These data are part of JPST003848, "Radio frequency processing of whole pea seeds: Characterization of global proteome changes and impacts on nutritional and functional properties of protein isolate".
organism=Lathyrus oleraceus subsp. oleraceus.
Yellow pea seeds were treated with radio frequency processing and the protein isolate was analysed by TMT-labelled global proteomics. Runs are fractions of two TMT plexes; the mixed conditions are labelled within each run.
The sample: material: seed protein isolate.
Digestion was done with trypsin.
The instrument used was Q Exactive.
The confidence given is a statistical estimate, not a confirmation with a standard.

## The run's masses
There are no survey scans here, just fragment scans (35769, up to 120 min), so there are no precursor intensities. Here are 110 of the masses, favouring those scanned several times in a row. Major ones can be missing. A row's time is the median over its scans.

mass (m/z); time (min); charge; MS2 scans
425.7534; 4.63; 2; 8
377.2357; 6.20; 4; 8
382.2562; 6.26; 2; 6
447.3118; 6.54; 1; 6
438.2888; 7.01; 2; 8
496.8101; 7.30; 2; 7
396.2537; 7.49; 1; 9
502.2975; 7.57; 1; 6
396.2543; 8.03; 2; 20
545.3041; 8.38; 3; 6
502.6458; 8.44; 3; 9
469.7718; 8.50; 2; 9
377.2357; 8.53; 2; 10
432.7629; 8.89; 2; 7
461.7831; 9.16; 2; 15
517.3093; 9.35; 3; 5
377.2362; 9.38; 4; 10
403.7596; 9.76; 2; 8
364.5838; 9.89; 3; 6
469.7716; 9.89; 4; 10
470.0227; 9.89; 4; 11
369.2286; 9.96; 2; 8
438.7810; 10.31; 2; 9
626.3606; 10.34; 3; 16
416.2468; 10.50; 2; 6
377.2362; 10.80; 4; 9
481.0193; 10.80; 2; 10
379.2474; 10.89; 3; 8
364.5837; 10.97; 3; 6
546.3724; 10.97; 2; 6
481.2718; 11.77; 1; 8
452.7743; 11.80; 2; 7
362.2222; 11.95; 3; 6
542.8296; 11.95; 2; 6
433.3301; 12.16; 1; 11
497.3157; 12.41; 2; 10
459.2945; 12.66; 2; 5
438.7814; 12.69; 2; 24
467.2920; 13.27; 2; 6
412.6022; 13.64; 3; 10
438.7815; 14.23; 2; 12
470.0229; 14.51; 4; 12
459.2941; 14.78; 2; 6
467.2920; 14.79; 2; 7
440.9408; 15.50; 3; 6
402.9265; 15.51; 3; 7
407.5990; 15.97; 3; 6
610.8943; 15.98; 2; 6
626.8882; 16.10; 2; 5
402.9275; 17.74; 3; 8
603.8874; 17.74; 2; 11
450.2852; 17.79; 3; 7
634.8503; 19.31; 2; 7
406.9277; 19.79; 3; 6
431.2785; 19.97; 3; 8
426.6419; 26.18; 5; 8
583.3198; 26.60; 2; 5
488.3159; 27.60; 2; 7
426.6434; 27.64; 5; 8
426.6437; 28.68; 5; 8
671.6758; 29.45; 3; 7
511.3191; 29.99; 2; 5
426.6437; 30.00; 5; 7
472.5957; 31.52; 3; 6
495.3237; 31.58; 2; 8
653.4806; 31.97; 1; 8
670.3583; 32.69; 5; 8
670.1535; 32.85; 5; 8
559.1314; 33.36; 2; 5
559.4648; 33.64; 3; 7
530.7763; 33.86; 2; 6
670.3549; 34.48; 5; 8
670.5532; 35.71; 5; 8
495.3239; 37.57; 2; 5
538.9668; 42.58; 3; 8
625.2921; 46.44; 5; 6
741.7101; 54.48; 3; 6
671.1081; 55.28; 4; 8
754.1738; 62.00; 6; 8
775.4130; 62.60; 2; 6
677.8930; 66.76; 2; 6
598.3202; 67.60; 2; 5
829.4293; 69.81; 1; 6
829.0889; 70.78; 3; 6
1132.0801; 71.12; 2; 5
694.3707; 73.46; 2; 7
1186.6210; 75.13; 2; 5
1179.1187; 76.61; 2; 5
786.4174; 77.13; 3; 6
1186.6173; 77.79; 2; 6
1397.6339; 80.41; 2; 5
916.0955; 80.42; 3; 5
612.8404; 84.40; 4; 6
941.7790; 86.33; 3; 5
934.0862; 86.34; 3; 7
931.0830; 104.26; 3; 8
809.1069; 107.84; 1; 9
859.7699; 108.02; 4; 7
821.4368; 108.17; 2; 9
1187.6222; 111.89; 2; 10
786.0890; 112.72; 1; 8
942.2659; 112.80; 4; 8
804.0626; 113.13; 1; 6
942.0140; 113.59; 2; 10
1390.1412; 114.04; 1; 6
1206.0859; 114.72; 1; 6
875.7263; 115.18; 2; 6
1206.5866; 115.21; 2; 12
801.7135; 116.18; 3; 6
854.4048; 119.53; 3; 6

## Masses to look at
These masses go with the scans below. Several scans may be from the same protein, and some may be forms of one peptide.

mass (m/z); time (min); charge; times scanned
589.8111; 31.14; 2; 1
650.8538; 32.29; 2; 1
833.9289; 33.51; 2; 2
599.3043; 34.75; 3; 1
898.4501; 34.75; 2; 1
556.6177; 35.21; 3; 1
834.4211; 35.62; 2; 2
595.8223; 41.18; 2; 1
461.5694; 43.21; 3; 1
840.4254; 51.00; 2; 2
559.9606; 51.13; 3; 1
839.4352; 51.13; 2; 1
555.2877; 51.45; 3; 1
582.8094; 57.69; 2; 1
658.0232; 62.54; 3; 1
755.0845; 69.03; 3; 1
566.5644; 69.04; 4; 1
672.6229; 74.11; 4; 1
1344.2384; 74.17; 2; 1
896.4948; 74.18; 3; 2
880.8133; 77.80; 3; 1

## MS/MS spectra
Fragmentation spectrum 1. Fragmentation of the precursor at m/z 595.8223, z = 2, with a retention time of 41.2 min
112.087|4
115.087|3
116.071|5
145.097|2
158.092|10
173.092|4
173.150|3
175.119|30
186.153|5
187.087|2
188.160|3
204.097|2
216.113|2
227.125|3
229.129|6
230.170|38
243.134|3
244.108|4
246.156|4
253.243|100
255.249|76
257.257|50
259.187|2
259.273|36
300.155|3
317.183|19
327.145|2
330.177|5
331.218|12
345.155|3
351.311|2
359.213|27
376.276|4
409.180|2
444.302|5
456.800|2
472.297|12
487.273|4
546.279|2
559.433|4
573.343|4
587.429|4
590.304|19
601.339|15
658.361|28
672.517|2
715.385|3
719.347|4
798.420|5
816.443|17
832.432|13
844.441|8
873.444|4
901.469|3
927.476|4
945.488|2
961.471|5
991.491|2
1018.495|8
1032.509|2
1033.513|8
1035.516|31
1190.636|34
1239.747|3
Possible peptides:
* [TMT6plex]-EIEGWTAR (prob. 99%)
From: 40S ribosomal protein S15a-1 (KIW84_071294, A0A9D4VJ20)
Assignments: 112.087 is imm R-NH3 | 158.092 is y1-NH3 | 175.119 is y1 | 229.129 is y2-NH3 | 230.170 is intact tag | 246.156 is y2 | 300.155 is int IEG | 327.145 is int GWT-H2O | 330.177 is y3-NH3 | 331.218 is a1 | 345.155 is int GWT | 359.213 is b1 | 444.302 is a2 | 472.297 is b2 | 573.343 is a3 | 590.304 is y5 | 601.339 is b3 | 658.361 is b4 | 719.347 is y6 | 816.443 is a5 | 832.432 is y7 | 844.441 is b5 | 927.476 is b6-H2O | 945.488 is b6 | 1190.636 is p

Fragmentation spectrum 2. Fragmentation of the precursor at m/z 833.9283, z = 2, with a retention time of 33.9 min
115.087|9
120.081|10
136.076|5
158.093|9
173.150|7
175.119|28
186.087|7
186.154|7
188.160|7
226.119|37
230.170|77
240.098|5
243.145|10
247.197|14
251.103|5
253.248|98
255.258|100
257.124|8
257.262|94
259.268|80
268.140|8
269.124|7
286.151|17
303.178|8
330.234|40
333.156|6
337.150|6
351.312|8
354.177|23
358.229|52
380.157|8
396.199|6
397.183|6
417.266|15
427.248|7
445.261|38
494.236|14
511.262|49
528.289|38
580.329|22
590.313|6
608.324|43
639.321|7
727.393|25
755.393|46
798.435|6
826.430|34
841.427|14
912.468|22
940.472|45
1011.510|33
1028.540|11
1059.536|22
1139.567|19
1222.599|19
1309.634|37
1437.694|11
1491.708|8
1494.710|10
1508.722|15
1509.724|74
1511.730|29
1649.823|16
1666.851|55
Possible peptides:
* [TMT6plex]-QSYFANAQPQQR (prob. 99%)
From: Cupin type-1 domain-containing protein (KIW84_050650, A0A9D5AEW2)
Assignments: 120.081 is imm F | 136.076 is imm Y | 158.093 is y1-NH3 | 175.119 is y1 | 186.087 is int AN | 226.119 is int QP | 230.170 is intact tag | 251.103 is int SY | 257.124 is int QQ | 286.151 is y2-NH3 | 303.178 is y2 | 330.234 is a1 | 333.156 is int FAN | 354.177 is int QPQ | 358.229 is b1 | 417.266 is a2 | 427.248 is b2-H2O | 445.261 is b2 | 511.262 is y4-NH3 | 528.289 is y4 | 580.329 is a3 | 590.313 is b3-H2O | 608.324 is b3 | 639.321 is y5-NH3 | 727.393 is a4 | 755.393 is b4 | 798.435 is a5 | 826.430 is b5 | 841.427 is y7 | 912.468 is y8 | 940.472 is b6 | 1011.510 is b7 | 1059.536 is y9 | 1139.567 is b8 | 1222.599 is y10 | 1309.634 is y11 | 1666.851 is p

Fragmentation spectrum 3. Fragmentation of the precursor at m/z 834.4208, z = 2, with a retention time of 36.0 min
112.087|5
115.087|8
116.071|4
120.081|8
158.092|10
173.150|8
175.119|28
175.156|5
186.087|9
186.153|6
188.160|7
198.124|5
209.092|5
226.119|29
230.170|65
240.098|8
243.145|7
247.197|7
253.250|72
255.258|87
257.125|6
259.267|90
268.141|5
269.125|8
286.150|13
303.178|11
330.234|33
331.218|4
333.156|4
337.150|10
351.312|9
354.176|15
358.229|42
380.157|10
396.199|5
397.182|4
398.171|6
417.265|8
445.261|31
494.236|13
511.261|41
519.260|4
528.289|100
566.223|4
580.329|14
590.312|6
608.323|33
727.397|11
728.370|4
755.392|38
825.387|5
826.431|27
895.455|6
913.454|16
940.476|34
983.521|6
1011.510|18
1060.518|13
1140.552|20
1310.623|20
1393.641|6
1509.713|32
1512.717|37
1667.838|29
Relative to scan 2, the neutral mass is about 0.98 Da heavier. Shared peaks include scan 2's b3, b4, b5, b6, b7, y1, y2 and y4. Moved by the same mass: that scan's b8 to 1140.552, y8 to 913.454, y9 to 1060.518, y11 to 1310.623.
Possible peptides:
* [TMT6plex]-QSYFANAQ[Deamidated]PQQR (prob. 99%)
From: Cupin type-1 domain-containing protein (KIW84_050650, A0A9D5AEW2)
Assignments: 112.087 is imm R-NH3 | 120.081 is imm F | 158.092 is y1-NH3 | 175.119 is y1 | 186.087 is int AN | 198.124 is int PQ-CO | 226.119 is int PQ | 230.170 is intact tag | 257.125 is int QQ | 286.150 is y2-NH3 | 303.178 is y2 | 330.234 is a1 | 333.156 is int FAN | 354.176 is int PQQ | 358.229 is b1 | 398.171 is int SYF | 417.265 is a2 | 445.261 is b2 | 511.261 is y4-NH3 | 528.289 is y4 | 580.329 is a3 | 590.312 is b3-H2O | 608.323 is b3 | 727.397 is a4 | 728.370 is y6 | 755.392 is b4 | 825.387 is y7-NH3 | 826.431 is b5 | 913.454 is y8 | 940.476 is b6 | 983.521 is a7 | 1011.510 is b7 | 1060.518 is y9 | 1140.552 is b8 | 1310.623 is y11 | 1667.838 is p

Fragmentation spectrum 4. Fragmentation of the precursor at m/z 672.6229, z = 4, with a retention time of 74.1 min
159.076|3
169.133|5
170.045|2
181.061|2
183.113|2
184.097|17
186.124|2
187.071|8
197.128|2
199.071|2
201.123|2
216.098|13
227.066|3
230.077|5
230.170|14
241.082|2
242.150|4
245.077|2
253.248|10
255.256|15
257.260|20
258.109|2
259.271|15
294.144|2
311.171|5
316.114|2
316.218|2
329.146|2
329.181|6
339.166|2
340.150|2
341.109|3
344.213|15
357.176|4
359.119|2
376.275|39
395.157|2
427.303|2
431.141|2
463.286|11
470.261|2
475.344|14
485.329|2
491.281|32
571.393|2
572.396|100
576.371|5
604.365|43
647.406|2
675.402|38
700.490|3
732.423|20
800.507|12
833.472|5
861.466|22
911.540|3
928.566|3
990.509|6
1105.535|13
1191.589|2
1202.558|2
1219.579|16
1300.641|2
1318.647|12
Possible peptides:
* [TMT6plex]-NFLAGEEDNVISQIQK[Succinyl]PVK[TMT6plex] (prob. 90%)
From: Cupin type-1 domain-containing protein (KIW84_050650, A0A9D5AEW2)
Assignments: 159.076 is int GE-CO | 169.133 is int PV-CO | 183.113 is int IS-H2O | 187.071 is int GE | 197.128 is int PV | 201.123 is int IS | 216.098 is int SQ | 227.066 is int ED-H2O | 230.077 is int DN | 230.170 is intact tag | 242.150 is int QI | 245.077 is int ED | 258.109 is int AGE | 311.171 is int ISQ-H2O | 316.114 is int GEE | 316.218 is a1 | 329.146 is int DNV | 329.181 is int ISQ | 341.109 is int EDN-H2O | 344.213 is b1 | 357.176 is int QK[Succinyl] | 359.119 is int EDN | 376.275 is y1 | 431.141 is int GEED | 463.286 is a2 | 470.261 is int IQK[Succinyl] | 475.344 is y2 | 491.281 is b2 | 572.396 is y3 | 576.371 is a3 | 604.365 is b3 | 647.406 is a4 | 675.402 is b4 | 732.423 is b5 | 800.507 is y4 | 833.472 is a6 | 861.466 is b6 | 911.540 is y5-NH3 | 928.566 is y5 | 990.509 is b7 | 1105.535 is b8 | 1191.589 is a9 | 1202.558 is b9-NH3 | 1219.579 is b9 | 1300.641 is b10-H2O | 1318.647 is b10

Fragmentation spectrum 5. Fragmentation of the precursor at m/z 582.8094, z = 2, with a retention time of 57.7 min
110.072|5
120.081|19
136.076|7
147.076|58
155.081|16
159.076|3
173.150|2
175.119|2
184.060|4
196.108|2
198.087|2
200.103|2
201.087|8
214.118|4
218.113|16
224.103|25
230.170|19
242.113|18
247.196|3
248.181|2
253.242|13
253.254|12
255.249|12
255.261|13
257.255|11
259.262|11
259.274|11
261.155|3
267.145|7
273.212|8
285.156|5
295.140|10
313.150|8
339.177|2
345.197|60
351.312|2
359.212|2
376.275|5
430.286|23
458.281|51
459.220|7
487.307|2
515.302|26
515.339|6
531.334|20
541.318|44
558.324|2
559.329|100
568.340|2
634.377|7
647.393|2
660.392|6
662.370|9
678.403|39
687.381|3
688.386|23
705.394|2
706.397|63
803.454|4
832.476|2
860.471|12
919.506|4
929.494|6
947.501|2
Possible peptides:
* [TMT6plex]-DLTFPGSAQ (prob. 99%)
From: Cupin type-1 domain-containing protein (KIW84_050650, A0A9D5AEW2)
Assignments: 120.081 is imm F | 147.076 is y1 | 155.081 is int PG | 159.076 is int SA | 200.103 is y2-H2O | 201.087 is y2-NH3 | 218.113 is y2 | 224.103 is int PGS-H2O | 230.170 is intact tag | 242.113 is int PGS | 313.150 is int PGSA | 345.197 is b1 | 430.286 is a2 | 458.281 is b2 | 459.220 is y5 | 531.334 is a3 | 541.318 is b3-H2O | 559.329 is b3 | 678.403 is a4 | 688.386 is b4-H2O | 706.397 is b4 | 803.454 is b5 | 832.476 is a6 | 860.471 is b6 | 919.506 is a7 | 929.494 is b7-H2O | 947.501 is b7

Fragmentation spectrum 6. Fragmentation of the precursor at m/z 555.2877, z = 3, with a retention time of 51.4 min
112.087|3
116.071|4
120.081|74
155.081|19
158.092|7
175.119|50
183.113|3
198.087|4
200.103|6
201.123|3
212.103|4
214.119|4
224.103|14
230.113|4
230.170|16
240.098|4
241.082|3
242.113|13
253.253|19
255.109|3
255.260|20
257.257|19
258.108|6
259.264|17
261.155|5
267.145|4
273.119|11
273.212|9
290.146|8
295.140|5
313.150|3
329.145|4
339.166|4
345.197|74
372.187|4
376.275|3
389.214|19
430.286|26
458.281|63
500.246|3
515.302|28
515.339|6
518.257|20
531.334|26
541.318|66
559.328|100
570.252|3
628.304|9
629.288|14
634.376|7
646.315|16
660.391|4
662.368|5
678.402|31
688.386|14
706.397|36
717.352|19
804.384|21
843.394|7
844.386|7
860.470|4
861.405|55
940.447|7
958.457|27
Against scan 5, the neutral mass is about 499.24 Da heavier. The peaks in common include that scan's b1, b2, b3, b4 and b6. Moved by the same mass: that scan's y1 to 646.315 (y5 here), y2 to 717.352 (y6 here), y5 to 958.457 (y9 here).
Possible peptides:
* [TMT6plex]-DLTFPGSAQEVDR (prob. 99%)
From: Cupin type-1 domain-containing protein (KIW84_050650, A0A9D5AEW2)
Assignments: 112.087 is imm R-NH3 | 120.081 is imm F | 155.081 is int PG | 158.092 is y1-NH3 | 175.119 is y1 | 200.103 is int AQ | 224.103 is int PGS-H2O | 230.113 is int QE-CO | 230.170 is intact tag | 240.098 is int QE-H2O | 242.113 is int PGS | 258.108 is int QE | 273.119 is y2-NH3 | 290.146 is y2 | 313.150 is int PGSA | 329.145 is int AQE | 345.197 is b1 | 372.187 is y3-NH3 | 389.214 is y3 | 430.286 is a2 | 458.281 is b2 | 500.246 is y4-H2O | 518.257 is y4 | 531.334 is a3 | 541.318 is b3-H2O | 559.328 is b3 | 570.252 is int PGSAQE | 628.304 is y5-H2O | 629.288 is y5-NH3 | 646.315 is y5 | 678.402 is a4 | 688.386 is b4-H2O | 706.397 is b4 | 717.352 is y6 | 804.384 is y7 | 843.394 is y8-H2O | 844.386 is y8-NH3 | 860.470 is b6 | 861.405 is y8 | 940.447 is y9-H2O | 958.457 is y9

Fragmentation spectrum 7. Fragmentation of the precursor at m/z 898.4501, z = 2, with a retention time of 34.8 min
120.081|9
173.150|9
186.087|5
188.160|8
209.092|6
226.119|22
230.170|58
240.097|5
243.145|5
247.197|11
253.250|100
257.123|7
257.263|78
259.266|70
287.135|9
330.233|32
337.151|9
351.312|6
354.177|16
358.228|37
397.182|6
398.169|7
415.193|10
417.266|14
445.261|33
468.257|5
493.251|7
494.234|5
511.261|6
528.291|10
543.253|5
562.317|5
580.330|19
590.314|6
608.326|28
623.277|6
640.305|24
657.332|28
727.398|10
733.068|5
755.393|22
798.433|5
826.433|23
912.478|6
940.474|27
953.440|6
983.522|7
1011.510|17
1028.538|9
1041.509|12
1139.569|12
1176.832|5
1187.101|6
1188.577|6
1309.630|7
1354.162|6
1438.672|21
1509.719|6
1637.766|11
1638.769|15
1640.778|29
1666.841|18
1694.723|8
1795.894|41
Relative to scan 2, this peptide measures about 129.04 Da heavier. Shared peaks include that scan's b1, b2, b3, b4, b5, b6, b7 and b8. Shifted by that mass: scan 2's y4 to 657.332 (y5 here), y8 to 1041.509 (y9 here), y9 to 1188.577 (y10 here), y11 to 1438.672 (y12 here).
Possible peptides:
* [TMT6plex]-QSYFANAQPQQRE (prob. 99%)
From: Cupin type-1 domain-containing protein (KIW84_050650, A0A9D5AEW2)
Assignments: 120.081 is imm F | 230.170 is intact tag | 257.123 is int ANA | 287.135 is y2-NH3 | 330.233 is a1 | 354.177 is int QPQ | 358.228 is b1 | 398.169 is int SYF | 415.193 is y3-NH3 | 417.266 is a2 | 445.261 is b2 | 543.253 is y4-NH3 | 580.330 is a3 | 590.314 is b3-H2O | 608.326 is b3 | 640.305 is y5-NH3 | 657.332 is y5 | 727.398 is a4 | 755.393 is b4 | 798.433 is a5 | 826.433 is b5 | 912.478 is a6 | 940.474 is b6 | 953.440 is y8-NH3 | 983.522 is a7 | 1011.510 is b7 | 1041.509 is y9 | 1139.569 is b8 | 1188.577 is y10 | 1438.672 is y12 | 1795.894 is p

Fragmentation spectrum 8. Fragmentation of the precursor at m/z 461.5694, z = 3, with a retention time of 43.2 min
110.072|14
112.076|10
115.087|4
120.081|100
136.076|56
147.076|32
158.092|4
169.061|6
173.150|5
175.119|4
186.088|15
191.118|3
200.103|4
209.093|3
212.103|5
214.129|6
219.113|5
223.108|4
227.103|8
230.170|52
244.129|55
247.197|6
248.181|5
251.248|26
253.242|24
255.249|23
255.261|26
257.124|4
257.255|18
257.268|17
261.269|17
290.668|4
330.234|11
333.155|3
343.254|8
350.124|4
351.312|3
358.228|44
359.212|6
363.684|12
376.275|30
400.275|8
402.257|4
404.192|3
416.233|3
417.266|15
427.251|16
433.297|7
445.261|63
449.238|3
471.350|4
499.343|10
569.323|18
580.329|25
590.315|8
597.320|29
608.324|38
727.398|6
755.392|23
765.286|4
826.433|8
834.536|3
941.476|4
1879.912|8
Compared with scan 2, the neutral mass is about 284.16 Da lighter. Shared peaks include that scan's b1, b2, b3, b4 and b5. Moved by the same mass: scan 2's y4 to 244.129 (y2 here).
Possible peptides:
* [TMT6plex]-QSYFANAQPQ (prob. 99%)
From: Cupin type-1 domain-containing protein (KIW84_050650, A0A9D5AEW2)
Assignments: 120.081 is imm F | 136.076 is imm Y | 147.076 is y1 | 158.092 is int AN-CO | 186.088 is int AN | 191.118 is int FA-CO | 200.103 is int AQ | 219.113 is int FA | 227.103 is y2-NH3 | 230.170 is intact tag | 244.129 is y2 | 257.124 is int ANA | 330.234 is a1 | 333.155 is int FAN | 358.228 is b1 | 404.192 is int FANA | 417.266 is a2 | 427.251 is b2-H2O | 445.261 is b2 | 580.329 is a3 | 590.315 is b3-H2O | 608.324 is b3 | 727.398 is a4 | 755.392 is b4 | 826.433 is b5

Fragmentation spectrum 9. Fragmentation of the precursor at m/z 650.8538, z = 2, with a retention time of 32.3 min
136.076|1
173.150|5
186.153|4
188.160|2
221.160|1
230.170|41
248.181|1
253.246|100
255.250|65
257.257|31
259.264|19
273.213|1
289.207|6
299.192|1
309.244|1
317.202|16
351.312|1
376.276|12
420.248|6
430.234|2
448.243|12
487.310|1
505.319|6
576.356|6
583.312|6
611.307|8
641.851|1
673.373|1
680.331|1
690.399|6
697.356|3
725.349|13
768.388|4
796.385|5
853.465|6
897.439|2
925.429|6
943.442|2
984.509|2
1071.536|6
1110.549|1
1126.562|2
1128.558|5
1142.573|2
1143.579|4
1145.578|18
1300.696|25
Possible peptides:
* [TMT6plex]-SMYNAEK[TMT6plex] (prob. 99%)
From: 40S ribosomal protein S15a-1 (KIW84_071294, A0A9D4VJ20)
Assignments: 136.076 is imm Y | 230.170 is intact tag | 289.207 is a1 | 317.202 is b1 | 376.276 is y1 | 420.248 is a2 | 430.234 is b2-H2O | 448.243 is b2 | 487.310 is y2-H2O | 505.319 is y2 | 576.356 is y3 | 583.312 is a3 | 611.307 is b3 | 641.851 is p-H2O²⁺ | 673.373 is y4-NH3 | 690.399 is y4 | 697.356 is a4 | 725.349 is b4 | 768.388 is a5 | 796.385 is b5 | 853.465 is y5 | 897.439 is a6 | 925.429 is b6 | 984.509 is y6 | 1300.696 is p

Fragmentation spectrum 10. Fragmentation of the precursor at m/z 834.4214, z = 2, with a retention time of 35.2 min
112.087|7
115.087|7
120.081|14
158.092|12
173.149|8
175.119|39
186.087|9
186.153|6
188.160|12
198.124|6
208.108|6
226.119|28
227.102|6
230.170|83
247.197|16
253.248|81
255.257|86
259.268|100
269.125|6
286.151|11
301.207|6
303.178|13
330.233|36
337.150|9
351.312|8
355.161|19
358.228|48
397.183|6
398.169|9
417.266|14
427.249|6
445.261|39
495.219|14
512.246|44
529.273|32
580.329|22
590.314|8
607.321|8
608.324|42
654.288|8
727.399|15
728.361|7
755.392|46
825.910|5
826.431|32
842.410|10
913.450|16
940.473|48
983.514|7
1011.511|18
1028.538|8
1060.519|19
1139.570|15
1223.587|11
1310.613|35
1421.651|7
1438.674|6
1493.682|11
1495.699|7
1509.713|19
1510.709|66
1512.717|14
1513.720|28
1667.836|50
The same precursor as scan 3. A modification may sit on another residue here, which would move the fragments between the two sites. Shared peaks include scan 3's b5, b6, b7, y1, y2, y8, y9 and y11.
Possible peptides:
* [TMT6plex]-QSYFANAQPQ[Deamidated]QR (prob. 95%)
From: Cupin type-1 domain-containing protein (KIW84_050650, A0A9D5AEW2)
Assignments: 112.087 is imm R-NH3 | 120.081 is imm F | 158.092 is y1-NH3 | 175.119 is y1 | 186.087 is int AN | 198.124 is int QP-CO | 226.119 is int QP | 227.102 is int PQ[Deamidated] | 230.170 is intact tag | 286.151 is y2-NH3 | 303.178 is y2 | 330.233 is a1 | 355.161 is int QPQ[Deamidated] | 358.228 is b1 | 398.169 is int SYF | 417.266 is a2 | 427.249 is b2-H2O | 445.261 is b2 | 512.246 is y4-NH3 | 529.273 is y4 | 580.329 is a3 | 590.314 is b3-H2O | 608.324 is b3 | 727.399 is a4 | 755.392 is b4 | 825.910 is p-NH3²⁺ | 826.431 is b5 | 842.410 is y7 | 913.450 is y8 | 940.473 is b6 | 983.514 is a7 | 1011.511 is b7 | 1060.519 is y9 | 1139.570 is b8 | 1223.587 is y10 | 1310.613 is y11 | 1667.836 is p

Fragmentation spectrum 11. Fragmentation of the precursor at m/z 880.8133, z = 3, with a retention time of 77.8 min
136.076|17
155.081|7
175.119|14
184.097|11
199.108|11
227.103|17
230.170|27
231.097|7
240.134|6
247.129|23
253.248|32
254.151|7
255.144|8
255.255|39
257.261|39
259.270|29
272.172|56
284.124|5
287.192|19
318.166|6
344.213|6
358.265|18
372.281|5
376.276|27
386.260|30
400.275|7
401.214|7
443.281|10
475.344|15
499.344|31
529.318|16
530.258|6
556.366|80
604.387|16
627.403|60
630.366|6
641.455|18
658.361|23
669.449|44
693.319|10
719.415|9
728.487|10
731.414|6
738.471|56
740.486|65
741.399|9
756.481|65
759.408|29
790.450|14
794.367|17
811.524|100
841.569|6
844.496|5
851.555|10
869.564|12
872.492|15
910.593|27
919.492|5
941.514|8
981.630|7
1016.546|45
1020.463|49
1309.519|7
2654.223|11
Possible peptides:
* [TMT6plex]-NVLAIAVATEYSYPEADEVK[TMT6plex] (prob. 99%)
From: 60S acidic ribosomal protein P0 (KIW84_021144, A0A9D4Y705)
Assignments: 136.076 is imm Y | 230.170 is intact tag | 344.213 is b1 | 358.265 is y1-H2O | 376.276 is y1 | 443.281 is b2 | 475.344 is y2 | 556.366 is b3 | 604.387 is y3 | 627.403 is b4 | 719.415 is y4 | 740.486 is b5 | 790.450 is y5 | 811.524 is b6 | 910.593 is b7 | 919.492 is y6 | 981.630 is b8 | 1016.546 is y7

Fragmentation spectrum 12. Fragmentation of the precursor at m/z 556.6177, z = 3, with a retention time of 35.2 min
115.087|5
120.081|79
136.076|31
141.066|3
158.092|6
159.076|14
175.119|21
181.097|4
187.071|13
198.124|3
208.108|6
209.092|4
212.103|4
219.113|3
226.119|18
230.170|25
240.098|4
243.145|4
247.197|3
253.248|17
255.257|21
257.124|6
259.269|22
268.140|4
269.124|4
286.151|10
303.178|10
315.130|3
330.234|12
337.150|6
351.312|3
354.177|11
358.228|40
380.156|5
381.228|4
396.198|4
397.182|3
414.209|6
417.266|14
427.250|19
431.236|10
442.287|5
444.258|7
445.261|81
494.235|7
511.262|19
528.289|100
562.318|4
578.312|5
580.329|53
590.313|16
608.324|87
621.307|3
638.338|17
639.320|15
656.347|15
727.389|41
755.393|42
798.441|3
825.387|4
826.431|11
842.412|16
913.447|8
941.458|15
Same neutral mass as scan 10, at another charge and at about the same time. A modification may sit on another residue here, which would move the fragments between the two sites. The peaks in common include that scan's b2, b3, b4, b5, y1, y2, y7 and y8.
Possible peptides:
* [TMT6plex]-QSYFAN[Deamidated]AQPQQR (prob. 99%)
From: Cupin type-1 domain-containing protein (KIW84_050650, A0A9D5AEW2)
Assignments: 120.081 is imm F | 136.076 is imm Y | 158.092 is y1-NH3 | 159.076 is int AN[Deamidated]-CO | 175.119 is y1 | 187.071 is int AN[Deamidated] | 198.124 is int QP-CO | 219.113 is int FA | 226.119 is int QP | 230.170 is intact tag | 257.124 is int QQ | 286.151 is y2-NH3 | 303.178 is y2 | 315.130 is int N[Deamidated]AQ | 330.234 is a1 | 354.177 is y9³⁺ | 358.228 is b1 | 414.209 is y3-NH3 | 417.266 is a2 | 427.250 is b2-H2O | 431.236 is y3 | 445.261 is b2 | 511.262 is y4-NH3 | 528.289 is y4 | 580.329 is a3 | 590.313 is b3-H2O | 608.324 is b3 | 639.320 is y5-NH3 | 656.347 is y5 | 727.389 is y6 | 755.393 is b4 | 825.387 is y7-NH3 | 826.431 is b5 | 842.412 is y7 | 913.447 is y8 | 941.458 is b6

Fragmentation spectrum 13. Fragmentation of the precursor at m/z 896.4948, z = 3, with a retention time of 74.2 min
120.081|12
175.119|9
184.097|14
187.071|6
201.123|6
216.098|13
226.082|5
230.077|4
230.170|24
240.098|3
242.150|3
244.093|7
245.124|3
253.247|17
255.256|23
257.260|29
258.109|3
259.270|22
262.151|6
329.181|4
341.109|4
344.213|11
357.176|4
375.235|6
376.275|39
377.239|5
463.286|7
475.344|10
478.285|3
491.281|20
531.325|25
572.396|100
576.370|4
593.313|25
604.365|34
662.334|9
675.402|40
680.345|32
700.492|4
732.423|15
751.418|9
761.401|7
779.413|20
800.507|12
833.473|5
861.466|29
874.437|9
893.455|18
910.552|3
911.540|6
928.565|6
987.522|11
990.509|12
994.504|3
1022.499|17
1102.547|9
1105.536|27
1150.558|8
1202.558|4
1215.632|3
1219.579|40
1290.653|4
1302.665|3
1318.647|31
The same neutral mass as scan 4, at another charge and at about the same time. Recurring here: that scan's b8, b9, b10, y1, y2, y3, y4 and y5.
Possible peptides:
* [TMT6plex]-NFLAGEEDNVISQIQK[Succinyl]PVK[TMT6plex] (prob. 90%)
From: Cupin type-1 domain-containing protein (KIW84_050650, A0A9D5AEW2)
Assignments: 120.081 is imm F | 187.071 is int GE | 201.123 is int IS | 216.098 is int SQ | 230.077 is int DN | 230.170 is intact tag | 240.098 is int AGE-H2O | 242.150 is int QI | 258.109 is int AGE | 329.181 is int ISQ | 344.213 is b1 | 357.176 is int QK[Succinyl] | 376.275 is y1 | 463.286 is a2 | 475.344 is y2 | 491.281 is b2 | 572.396 is y3 | 576.370 is a3 | 604.365 is b3 | 675.402 is b4 | 732.423 is b5 | 800.507 is y4 | 833.473 is a6 | 861.466 is b6 | 911.540 is y5-NH3 | 928.565 is y5 | 990.509 is b7 | 1105.536 is b8 | 1202.558 is b9-NH3 | 1219.579 is b9 | 1290.653 is a10 | 1318.647 is b10

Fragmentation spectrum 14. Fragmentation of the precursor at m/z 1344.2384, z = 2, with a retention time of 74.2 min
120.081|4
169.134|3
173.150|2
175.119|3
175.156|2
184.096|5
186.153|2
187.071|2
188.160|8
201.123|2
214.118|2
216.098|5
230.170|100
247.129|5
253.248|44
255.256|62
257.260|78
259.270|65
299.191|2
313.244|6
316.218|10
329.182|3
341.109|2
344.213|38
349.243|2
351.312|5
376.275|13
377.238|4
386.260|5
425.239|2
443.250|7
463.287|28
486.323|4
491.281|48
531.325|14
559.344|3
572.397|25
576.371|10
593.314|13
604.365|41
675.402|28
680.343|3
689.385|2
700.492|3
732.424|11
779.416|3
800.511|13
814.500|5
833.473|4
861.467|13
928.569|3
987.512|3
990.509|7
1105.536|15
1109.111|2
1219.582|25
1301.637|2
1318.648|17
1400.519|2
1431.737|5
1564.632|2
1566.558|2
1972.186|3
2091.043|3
The same neutral mass as scan 4, at another charge and at about the same time. Shared peaks include scan 4's b7, b8, b9, b10, y1, y3, y4 and y5.
Possible peptides:
* [TMT6plex]-NFLAGEEDNVISQIQK[Succinyl]PVK[TMT6plex] (prob. 90%)
From: Cupin type-1 domain-containing protein (KIW84_050650, A0A9D5AEW2)
Assignments: 120.081 is imm F | 187.071 is int GE | 201.123 is int IS | 214.118 is int NV | 216.098 is int SQ | 230.170 is intact tag | 316.218 is a1 | 329.182 is int ISQ | 344.213 is b1 | 376.275 is y1 | 425.239 is int K[Succinyl]PV | 463.287 is a2 | 491.281 is b2 | 572.397 is y3 | 576.371 is a3 | 604.365 is b3 | 675.402 is b4 | 732.424 is b5 | 800.511 is y4 | 833.473 is a6 | 861.467 is b6 | 928.569 is y5 | 990.509 is b7 | 1105.536 is b8 | 1219.582 is b9 | 1318.648 is b10 | 1431.737 is b11

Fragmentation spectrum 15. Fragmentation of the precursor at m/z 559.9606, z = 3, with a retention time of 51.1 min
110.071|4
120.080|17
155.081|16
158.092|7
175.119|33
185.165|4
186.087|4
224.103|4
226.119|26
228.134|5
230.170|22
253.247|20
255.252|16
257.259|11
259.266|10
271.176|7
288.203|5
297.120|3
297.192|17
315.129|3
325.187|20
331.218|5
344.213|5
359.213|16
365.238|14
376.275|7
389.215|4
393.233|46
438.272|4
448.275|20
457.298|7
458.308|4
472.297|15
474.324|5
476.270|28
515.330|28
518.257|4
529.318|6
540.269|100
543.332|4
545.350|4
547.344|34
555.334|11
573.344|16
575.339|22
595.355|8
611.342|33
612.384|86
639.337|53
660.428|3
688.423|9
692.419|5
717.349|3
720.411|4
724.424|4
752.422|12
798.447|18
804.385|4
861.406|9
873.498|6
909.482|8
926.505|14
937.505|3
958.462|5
Possible peptides: no confident match

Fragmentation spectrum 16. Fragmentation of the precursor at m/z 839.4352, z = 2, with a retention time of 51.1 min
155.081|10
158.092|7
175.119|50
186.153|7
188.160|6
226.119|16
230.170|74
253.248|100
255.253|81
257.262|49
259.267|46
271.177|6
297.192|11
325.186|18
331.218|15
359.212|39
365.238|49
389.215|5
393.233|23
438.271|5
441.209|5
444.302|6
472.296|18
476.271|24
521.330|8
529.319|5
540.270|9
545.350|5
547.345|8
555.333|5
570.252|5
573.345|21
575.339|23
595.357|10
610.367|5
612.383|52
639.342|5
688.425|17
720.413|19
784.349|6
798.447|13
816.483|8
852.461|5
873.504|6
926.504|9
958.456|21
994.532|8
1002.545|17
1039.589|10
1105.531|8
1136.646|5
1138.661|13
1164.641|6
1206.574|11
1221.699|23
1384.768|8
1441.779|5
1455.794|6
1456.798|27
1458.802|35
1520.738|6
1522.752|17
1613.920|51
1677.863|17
Possible peptides: not identified

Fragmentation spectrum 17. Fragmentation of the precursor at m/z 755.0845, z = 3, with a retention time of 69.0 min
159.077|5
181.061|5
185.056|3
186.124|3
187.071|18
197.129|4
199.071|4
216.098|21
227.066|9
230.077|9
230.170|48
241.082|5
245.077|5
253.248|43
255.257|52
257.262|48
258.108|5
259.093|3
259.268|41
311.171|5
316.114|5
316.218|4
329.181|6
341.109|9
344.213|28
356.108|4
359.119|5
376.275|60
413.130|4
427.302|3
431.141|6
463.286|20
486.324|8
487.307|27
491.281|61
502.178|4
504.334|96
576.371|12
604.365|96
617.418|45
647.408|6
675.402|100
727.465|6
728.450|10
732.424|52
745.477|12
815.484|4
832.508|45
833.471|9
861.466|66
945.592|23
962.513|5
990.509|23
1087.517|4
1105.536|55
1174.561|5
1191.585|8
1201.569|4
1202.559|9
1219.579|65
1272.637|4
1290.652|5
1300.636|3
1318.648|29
Compared with scan 14, this peptide measures about 424.23 Da lighter. Shared peaks include scan 14's b4, b5, b6, b7, b8, b9, b10 and y1. Shifted by that mass: scan 14's y5 to 504.334 (y2 here).
Possible peptides:
* [TMT6plex]-NFLAGEEDNVISQIQK[TMT6plex] (prob. 99%)
From: Cupin type-1 domain-containing protein (KIW84_050650, A0A9D5AEW2)
Assignments: 159.077 is int GE-CO | 187.071 is int GE | 216.098 is int SQ | 227.066 is int ED-H2O | 230.077 is int DN | 230.170 is intact tag | 241.082 is int EE-H2O | 245.077 is int ED | 258.108 is int AGE | 259.093 is int EE | 311.171 is int ISQ-H2O | 316.114 is int GEE | 316.218 is a1 | 329.181 is int ISQ | 341.109 is int EDN-H2O | 344.213 is b1 | 359.119 is int EDN | 376.275 is y1 | 431.141 is int GEED | 463.286 is a2 | 486.324 is y2-H2O | 487.307 is y2-NH3 | 491.281 is b2 | 504.334 is y2 | 576.371 is a3 | 604.365 is b3 | 617.418 is y3 | 647.408 is a4 | 675.402 is b4 | 727.465 is y4-H2O | 728.450 is y4-NH3 | 732.424 is b5 | 745.477 is y4 | 815.484 is y5-NH3 | 832.508 is y5 | 833.471 is a6 | 861.466 is b6 | 945.592 is y6 | 962.513 is a7 | 990.509 is b7 | 1087.517 is b8-H2O | 1105.536 is b8 | 1191.585 is a9 | 1201.569 is b9-H2O | 1202.559 is b9-NH3 | 1219.579 is b9 | 1290.652 is a10 | 1300.636 is b10-H2O | 1318.648 is b10

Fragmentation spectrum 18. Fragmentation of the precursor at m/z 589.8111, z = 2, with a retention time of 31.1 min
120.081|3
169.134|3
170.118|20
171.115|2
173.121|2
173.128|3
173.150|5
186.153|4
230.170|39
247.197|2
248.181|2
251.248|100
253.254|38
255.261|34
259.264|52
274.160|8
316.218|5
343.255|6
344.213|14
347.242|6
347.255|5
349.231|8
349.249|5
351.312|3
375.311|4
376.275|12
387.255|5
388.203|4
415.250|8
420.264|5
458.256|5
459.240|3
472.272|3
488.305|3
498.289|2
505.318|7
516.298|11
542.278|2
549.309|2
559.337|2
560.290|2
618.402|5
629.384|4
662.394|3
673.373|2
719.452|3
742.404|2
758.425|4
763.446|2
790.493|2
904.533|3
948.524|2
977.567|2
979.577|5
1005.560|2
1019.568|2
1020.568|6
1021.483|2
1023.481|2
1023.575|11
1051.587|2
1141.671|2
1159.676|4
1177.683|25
Possible peptides: no reliable match

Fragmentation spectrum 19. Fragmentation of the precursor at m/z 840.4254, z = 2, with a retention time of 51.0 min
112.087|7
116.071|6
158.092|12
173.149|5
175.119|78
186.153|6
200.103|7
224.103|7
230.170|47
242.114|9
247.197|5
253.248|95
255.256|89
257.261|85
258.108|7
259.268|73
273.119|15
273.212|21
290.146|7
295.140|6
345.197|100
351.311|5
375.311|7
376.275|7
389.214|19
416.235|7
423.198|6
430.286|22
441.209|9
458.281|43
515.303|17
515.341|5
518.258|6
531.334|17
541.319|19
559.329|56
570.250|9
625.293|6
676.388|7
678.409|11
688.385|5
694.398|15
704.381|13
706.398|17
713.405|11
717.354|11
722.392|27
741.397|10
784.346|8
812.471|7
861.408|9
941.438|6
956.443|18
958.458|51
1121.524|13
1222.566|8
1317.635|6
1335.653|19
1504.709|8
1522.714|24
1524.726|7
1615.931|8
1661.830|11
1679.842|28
Possible peptides: no reliable match

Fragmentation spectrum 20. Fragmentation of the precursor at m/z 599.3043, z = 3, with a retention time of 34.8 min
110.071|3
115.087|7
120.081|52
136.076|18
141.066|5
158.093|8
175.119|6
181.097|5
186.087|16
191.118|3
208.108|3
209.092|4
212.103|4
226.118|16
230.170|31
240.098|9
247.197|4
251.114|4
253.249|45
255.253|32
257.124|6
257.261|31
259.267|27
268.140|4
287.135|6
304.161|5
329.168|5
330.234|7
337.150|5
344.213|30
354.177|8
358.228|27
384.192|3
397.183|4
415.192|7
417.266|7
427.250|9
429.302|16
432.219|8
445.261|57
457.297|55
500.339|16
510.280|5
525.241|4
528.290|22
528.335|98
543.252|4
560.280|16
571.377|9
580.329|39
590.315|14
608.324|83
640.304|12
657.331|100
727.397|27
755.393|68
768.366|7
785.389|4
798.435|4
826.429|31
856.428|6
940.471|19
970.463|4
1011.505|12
Same neutral mass as scan 7, in a different charge state and at about the same time. Shared peaks include scan 7's b1, b2, b3, b4, b5, b6, b7 and y5.
Possible peptides:
* [TMT6plex]-QSYFANAQPQQRE (prob. 99%)
From: Cupin type-1 domain-containing protein (KIW84_050650, A0A9D5AEW2)
Assignments: 120.081 is imm F | 136.076 is imm Y | 158.093 is int AN-CO | 186.087 is int AN | 226.118 is int QP | 230.170 is intact tag | 257.124 is int QQ | 287.135 is y2-NH3 | 304.161 is y2 | 329.168 is y5²⁺ | 330.234 is a1 | 354.177 is int QPQ | 358.228 is b1 | 384.192 is y6-H2O²⁺ | 415.192 is y3-NH3 | 417.266 is a2 | 427.250 is b2-H2O | 432.219 is y3 | 445.261 is b2 | 510.280 is int PQQR | 543.252 is y4-NH3 | 560.280 is y4 | 580.329 is a3 | 590.315 is b3-H2O | 608.324 is b3 | 640.304 is y5-NH3 | 657.331 is y5 | 727.397 is a4 | 755.393 is b4 | 768.366 is y6-NH3 | 785.389 is y6 | 798.435 is a5 | 826.429 is b5 | 856.428 is y7 | 940.471 is b6 | 970.463 is y8 | 1011.505 is b7

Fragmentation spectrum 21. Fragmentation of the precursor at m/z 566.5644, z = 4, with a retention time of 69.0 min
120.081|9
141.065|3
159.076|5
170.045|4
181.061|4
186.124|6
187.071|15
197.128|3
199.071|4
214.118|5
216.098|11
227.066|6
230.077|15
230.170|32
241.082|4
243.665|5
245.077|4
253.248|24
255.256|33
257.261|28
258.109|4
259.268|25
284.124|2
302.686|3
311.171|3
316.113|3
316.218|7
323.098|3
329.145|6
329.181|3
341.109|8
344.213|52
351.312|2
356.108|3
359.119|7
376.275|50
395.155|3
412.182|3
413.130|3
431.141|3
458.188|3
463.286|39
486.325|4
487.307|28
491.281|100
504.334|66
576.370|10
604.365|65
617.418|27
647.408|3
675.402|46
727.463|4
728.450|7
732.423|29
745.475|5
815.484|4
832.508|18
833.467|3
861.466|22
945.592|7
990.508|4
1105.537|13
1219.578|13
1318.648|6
The same neutral mass as scan 17, at another charge and at about the same time. Recurring here: scan 17's b9, b10, y1, y2, y3, y4, y5 and y6.
Possible peptides:
* [TMT6plex]-NFLAGEEDNVISQIQK[TMT6plex] (prob. 99%)
From: Cupin type-1 domain-containing protein (KIW84_050650, A0A9D5AEW2)
Assignments: 120.081 is imm F | 159.076 is int GE-CO | 186.124 is int NV-CO | 187.071 is int GE | 214.118 is int NV | 216.098 is int SQ | 227.066 is int ED-H2O | 230.077 is int DN | 230.170 is intact tag | 245.077 is int ED | 258.109 is int AGE | 311.171 is int ISQ-H2O | 316.113 is int GEE | 316.218 is a1 | 329.145 is int DNV | 329.181 is int ISQ | 341.109 is int EDN-H2O | 344.213 is b1 | 359.119 is int EDN | 376.275 is y1 | 431.141 is int GEED | 458.188 is int EDNV | 463.286 is a2 | 486.325 is y2-H2O | 487.307 is y2-NH3 | 491.281 is b2 | 504.334 is y2 | 576.370 is a3 | 604.365 is b3 | 617.418 is y3 | 647.408 is a4 | 675.402 is b4 | 727.463 is y4-H2O | 728.450 is y4-NH3 | 732.423 is b5 | 745.475 is y4 | 815.484 is y5-NH3 | 832.508 is y5 | 833.467 is a6 | 861.466 is b6 | 945.592 is y6 | 990.508 is b7 | 1105.537 is b8 | 1219.578 is b9 | 1318.648 is b10

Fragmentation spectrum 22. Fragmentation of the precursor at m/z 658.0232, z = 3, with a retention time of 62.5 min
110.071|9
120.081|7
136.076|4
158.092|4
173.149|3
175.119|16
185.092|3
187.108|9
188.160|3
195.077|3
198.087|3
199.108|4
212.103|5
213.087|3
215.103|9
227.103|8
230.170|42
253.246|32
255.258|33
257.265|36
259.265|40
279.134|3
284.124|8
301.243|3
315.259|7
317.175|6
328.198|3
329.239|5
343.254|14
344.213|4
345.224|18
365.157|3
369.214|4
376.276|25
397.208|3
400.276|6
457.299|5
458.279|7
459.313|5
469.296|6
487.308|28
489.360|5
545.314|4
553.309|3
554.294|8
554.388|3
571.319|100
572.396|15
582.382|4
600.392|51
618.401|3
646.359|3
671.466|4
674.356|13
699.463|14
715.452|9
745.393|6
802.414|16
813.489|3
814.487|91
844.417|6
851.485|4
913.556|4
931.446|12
Possible peptides:
* [TMT6plex]-IGSLVDVQSSADPEGLR (prob. 99%)
From: Uncharacterized protein (KIW84_050030, A0A9D4WGC9)
Assignments: 158.092 is y1-NH3 | 175.119 is y1 | 185.092 is int DP-CO | 187.108 is int VD-CO | 199.108 is int PE-CO | 213.087 is int DP | 215.103 is int VD | 227.103 is int PE | 230.170 is intact tag | 284.124 is int ADP | 315.259 is a1 | 328.198 is y3-NH3 | 343.254 is b1 | 345.224 is y3 | 397.208 is int PEGL | 400.276 is b2 | 459.313 is a3 | 469.296 is b3-H2O | 487.308 is b3 | 553.309 is y5-H2O | 554.294 is y5-NH3 | 571.319 is y5 | 572.396 is a4 | 582.382 is b4-H2O | 600.392 is b4 | 671.466 is a5 | 699.463 is b5 | 814.487 is b6 | 844.417 is y8 | 913.556 is b7 | 931.446 is y9

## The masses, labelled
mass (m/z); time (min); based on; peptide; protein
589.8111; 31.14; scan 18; unassigned; -
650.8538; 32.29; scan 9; [TMT6plex]-SMYNAEK[TMT6plex]; 40S ribosomal protein S15a-1 (A0A9D4VJ20)
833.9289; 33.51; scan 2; [TMT6plex]-QSYFANAQPQQR; Cupin type-1 domain-containing protein (A0A9D5AEW2)
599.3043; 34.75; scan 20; [TMT6plex]-QSYFANAQPQQRE; Cupin type-1 domain-containing protein (A0A9D5AEW2)
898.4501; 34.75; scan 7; [TMT6plex]-QSYFANAQPQQRE; Cupin type-1 domain-containing protein (A0A9D5AEW2)
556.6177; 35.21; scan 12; [TMT6plex]-QSYFAN[Deamidated]AQPQQR; Cupin type-1 domain-containing protein (A0A9D5AEW2)
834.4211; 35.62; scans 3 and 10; [TMT6plex]-QSYFANAQ[Deamidated]PQQR; Cupin type-1 domain-containing protein (A0A9D5AEW2)
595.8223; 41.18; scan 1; [TMT6plex]-EIEGWTAR; 40S ribosomal protein S15a-1 (A0A9D4VJ20)
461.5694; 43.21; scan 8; [TMT6plex]-QSYFANAQPQ; Cupin type-1 domain-containing protein (A0A9D5AEW2)
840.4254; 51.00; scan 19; unassigned; -
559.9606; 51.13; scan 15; unassigned; -
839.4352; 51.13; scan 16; unassigned; -
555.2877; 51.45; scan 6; [TMT6plex]-DLTFPGSAQEVDR; Cupin type-1 domain-containing protein (A0A9D5AEW2)
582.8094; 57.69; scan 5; [TMT6plex]-DLTFPGSAQ; Cupin type-1 domain-containing protein (A0A9D5AEW2)
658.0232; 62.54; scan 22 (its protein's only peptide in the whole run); [TMT6plex]-IGSLVDVQSSADPEGLR; Uncharacterized protein (A0A9D4WGC9) (rests on one peptide)
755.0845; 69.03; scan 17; [TMT6plex]-NFLAGEEDNVISQIQK[TMT6plex]; Cupin type-1 domain-containing protein (A0A9D5AEW2)
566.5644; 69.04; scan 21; [TMT6plex]-NFLAGEEDNVISQIQK[TMT6plex]; Cupin type-1 domain-containing protein (A0A9D5AEW2)
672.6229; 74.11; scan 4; [TMT6plex]-NFLAGEEDNVISQIQK[Succinyl]PVK[TMT6plex]; Cupin type-1 domain-containing protein (A0A9D5AEW2)
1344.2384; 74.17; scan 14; [TMT6plex]-NFLAGEEDNVISQIQK[Succinyl]PVK[TMT6plex]; Cupin type-1 domain-containing protein (A0A9D5AEW2)
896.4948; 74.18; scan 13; [TMT6plex]-NFLAGEEDNVISQIQK[Succinyl]PVK[TMT6plex]; Cupin type-1 domain-containing protein (A0A9D5AEW2)
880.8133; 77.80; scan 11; [TMT6plex]-NVLAIAVATEYSYPEADEVK[TMT6plex]; 60S acidic ribosomal protein P0 (A0A9D4Y705)

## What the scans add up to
- Scans 1 and 9: 2 peptides of 40S ribosomal protein S15a-1 (KIW84_071294, A0A9D4VJ20). These scans cover residues 13-19 and 85-92 of its 130 residues.
- Scans 2, 3, 4, 5, 6, 7, 8, 10, 12, 13, 14, 17, 20 and 21: 7 peptides of Cupin type-1 domain-containing protein (KIW84_050650, A0A9D5AEW2). These scans cover residues 396-427 and 434-446 of its 463 residues.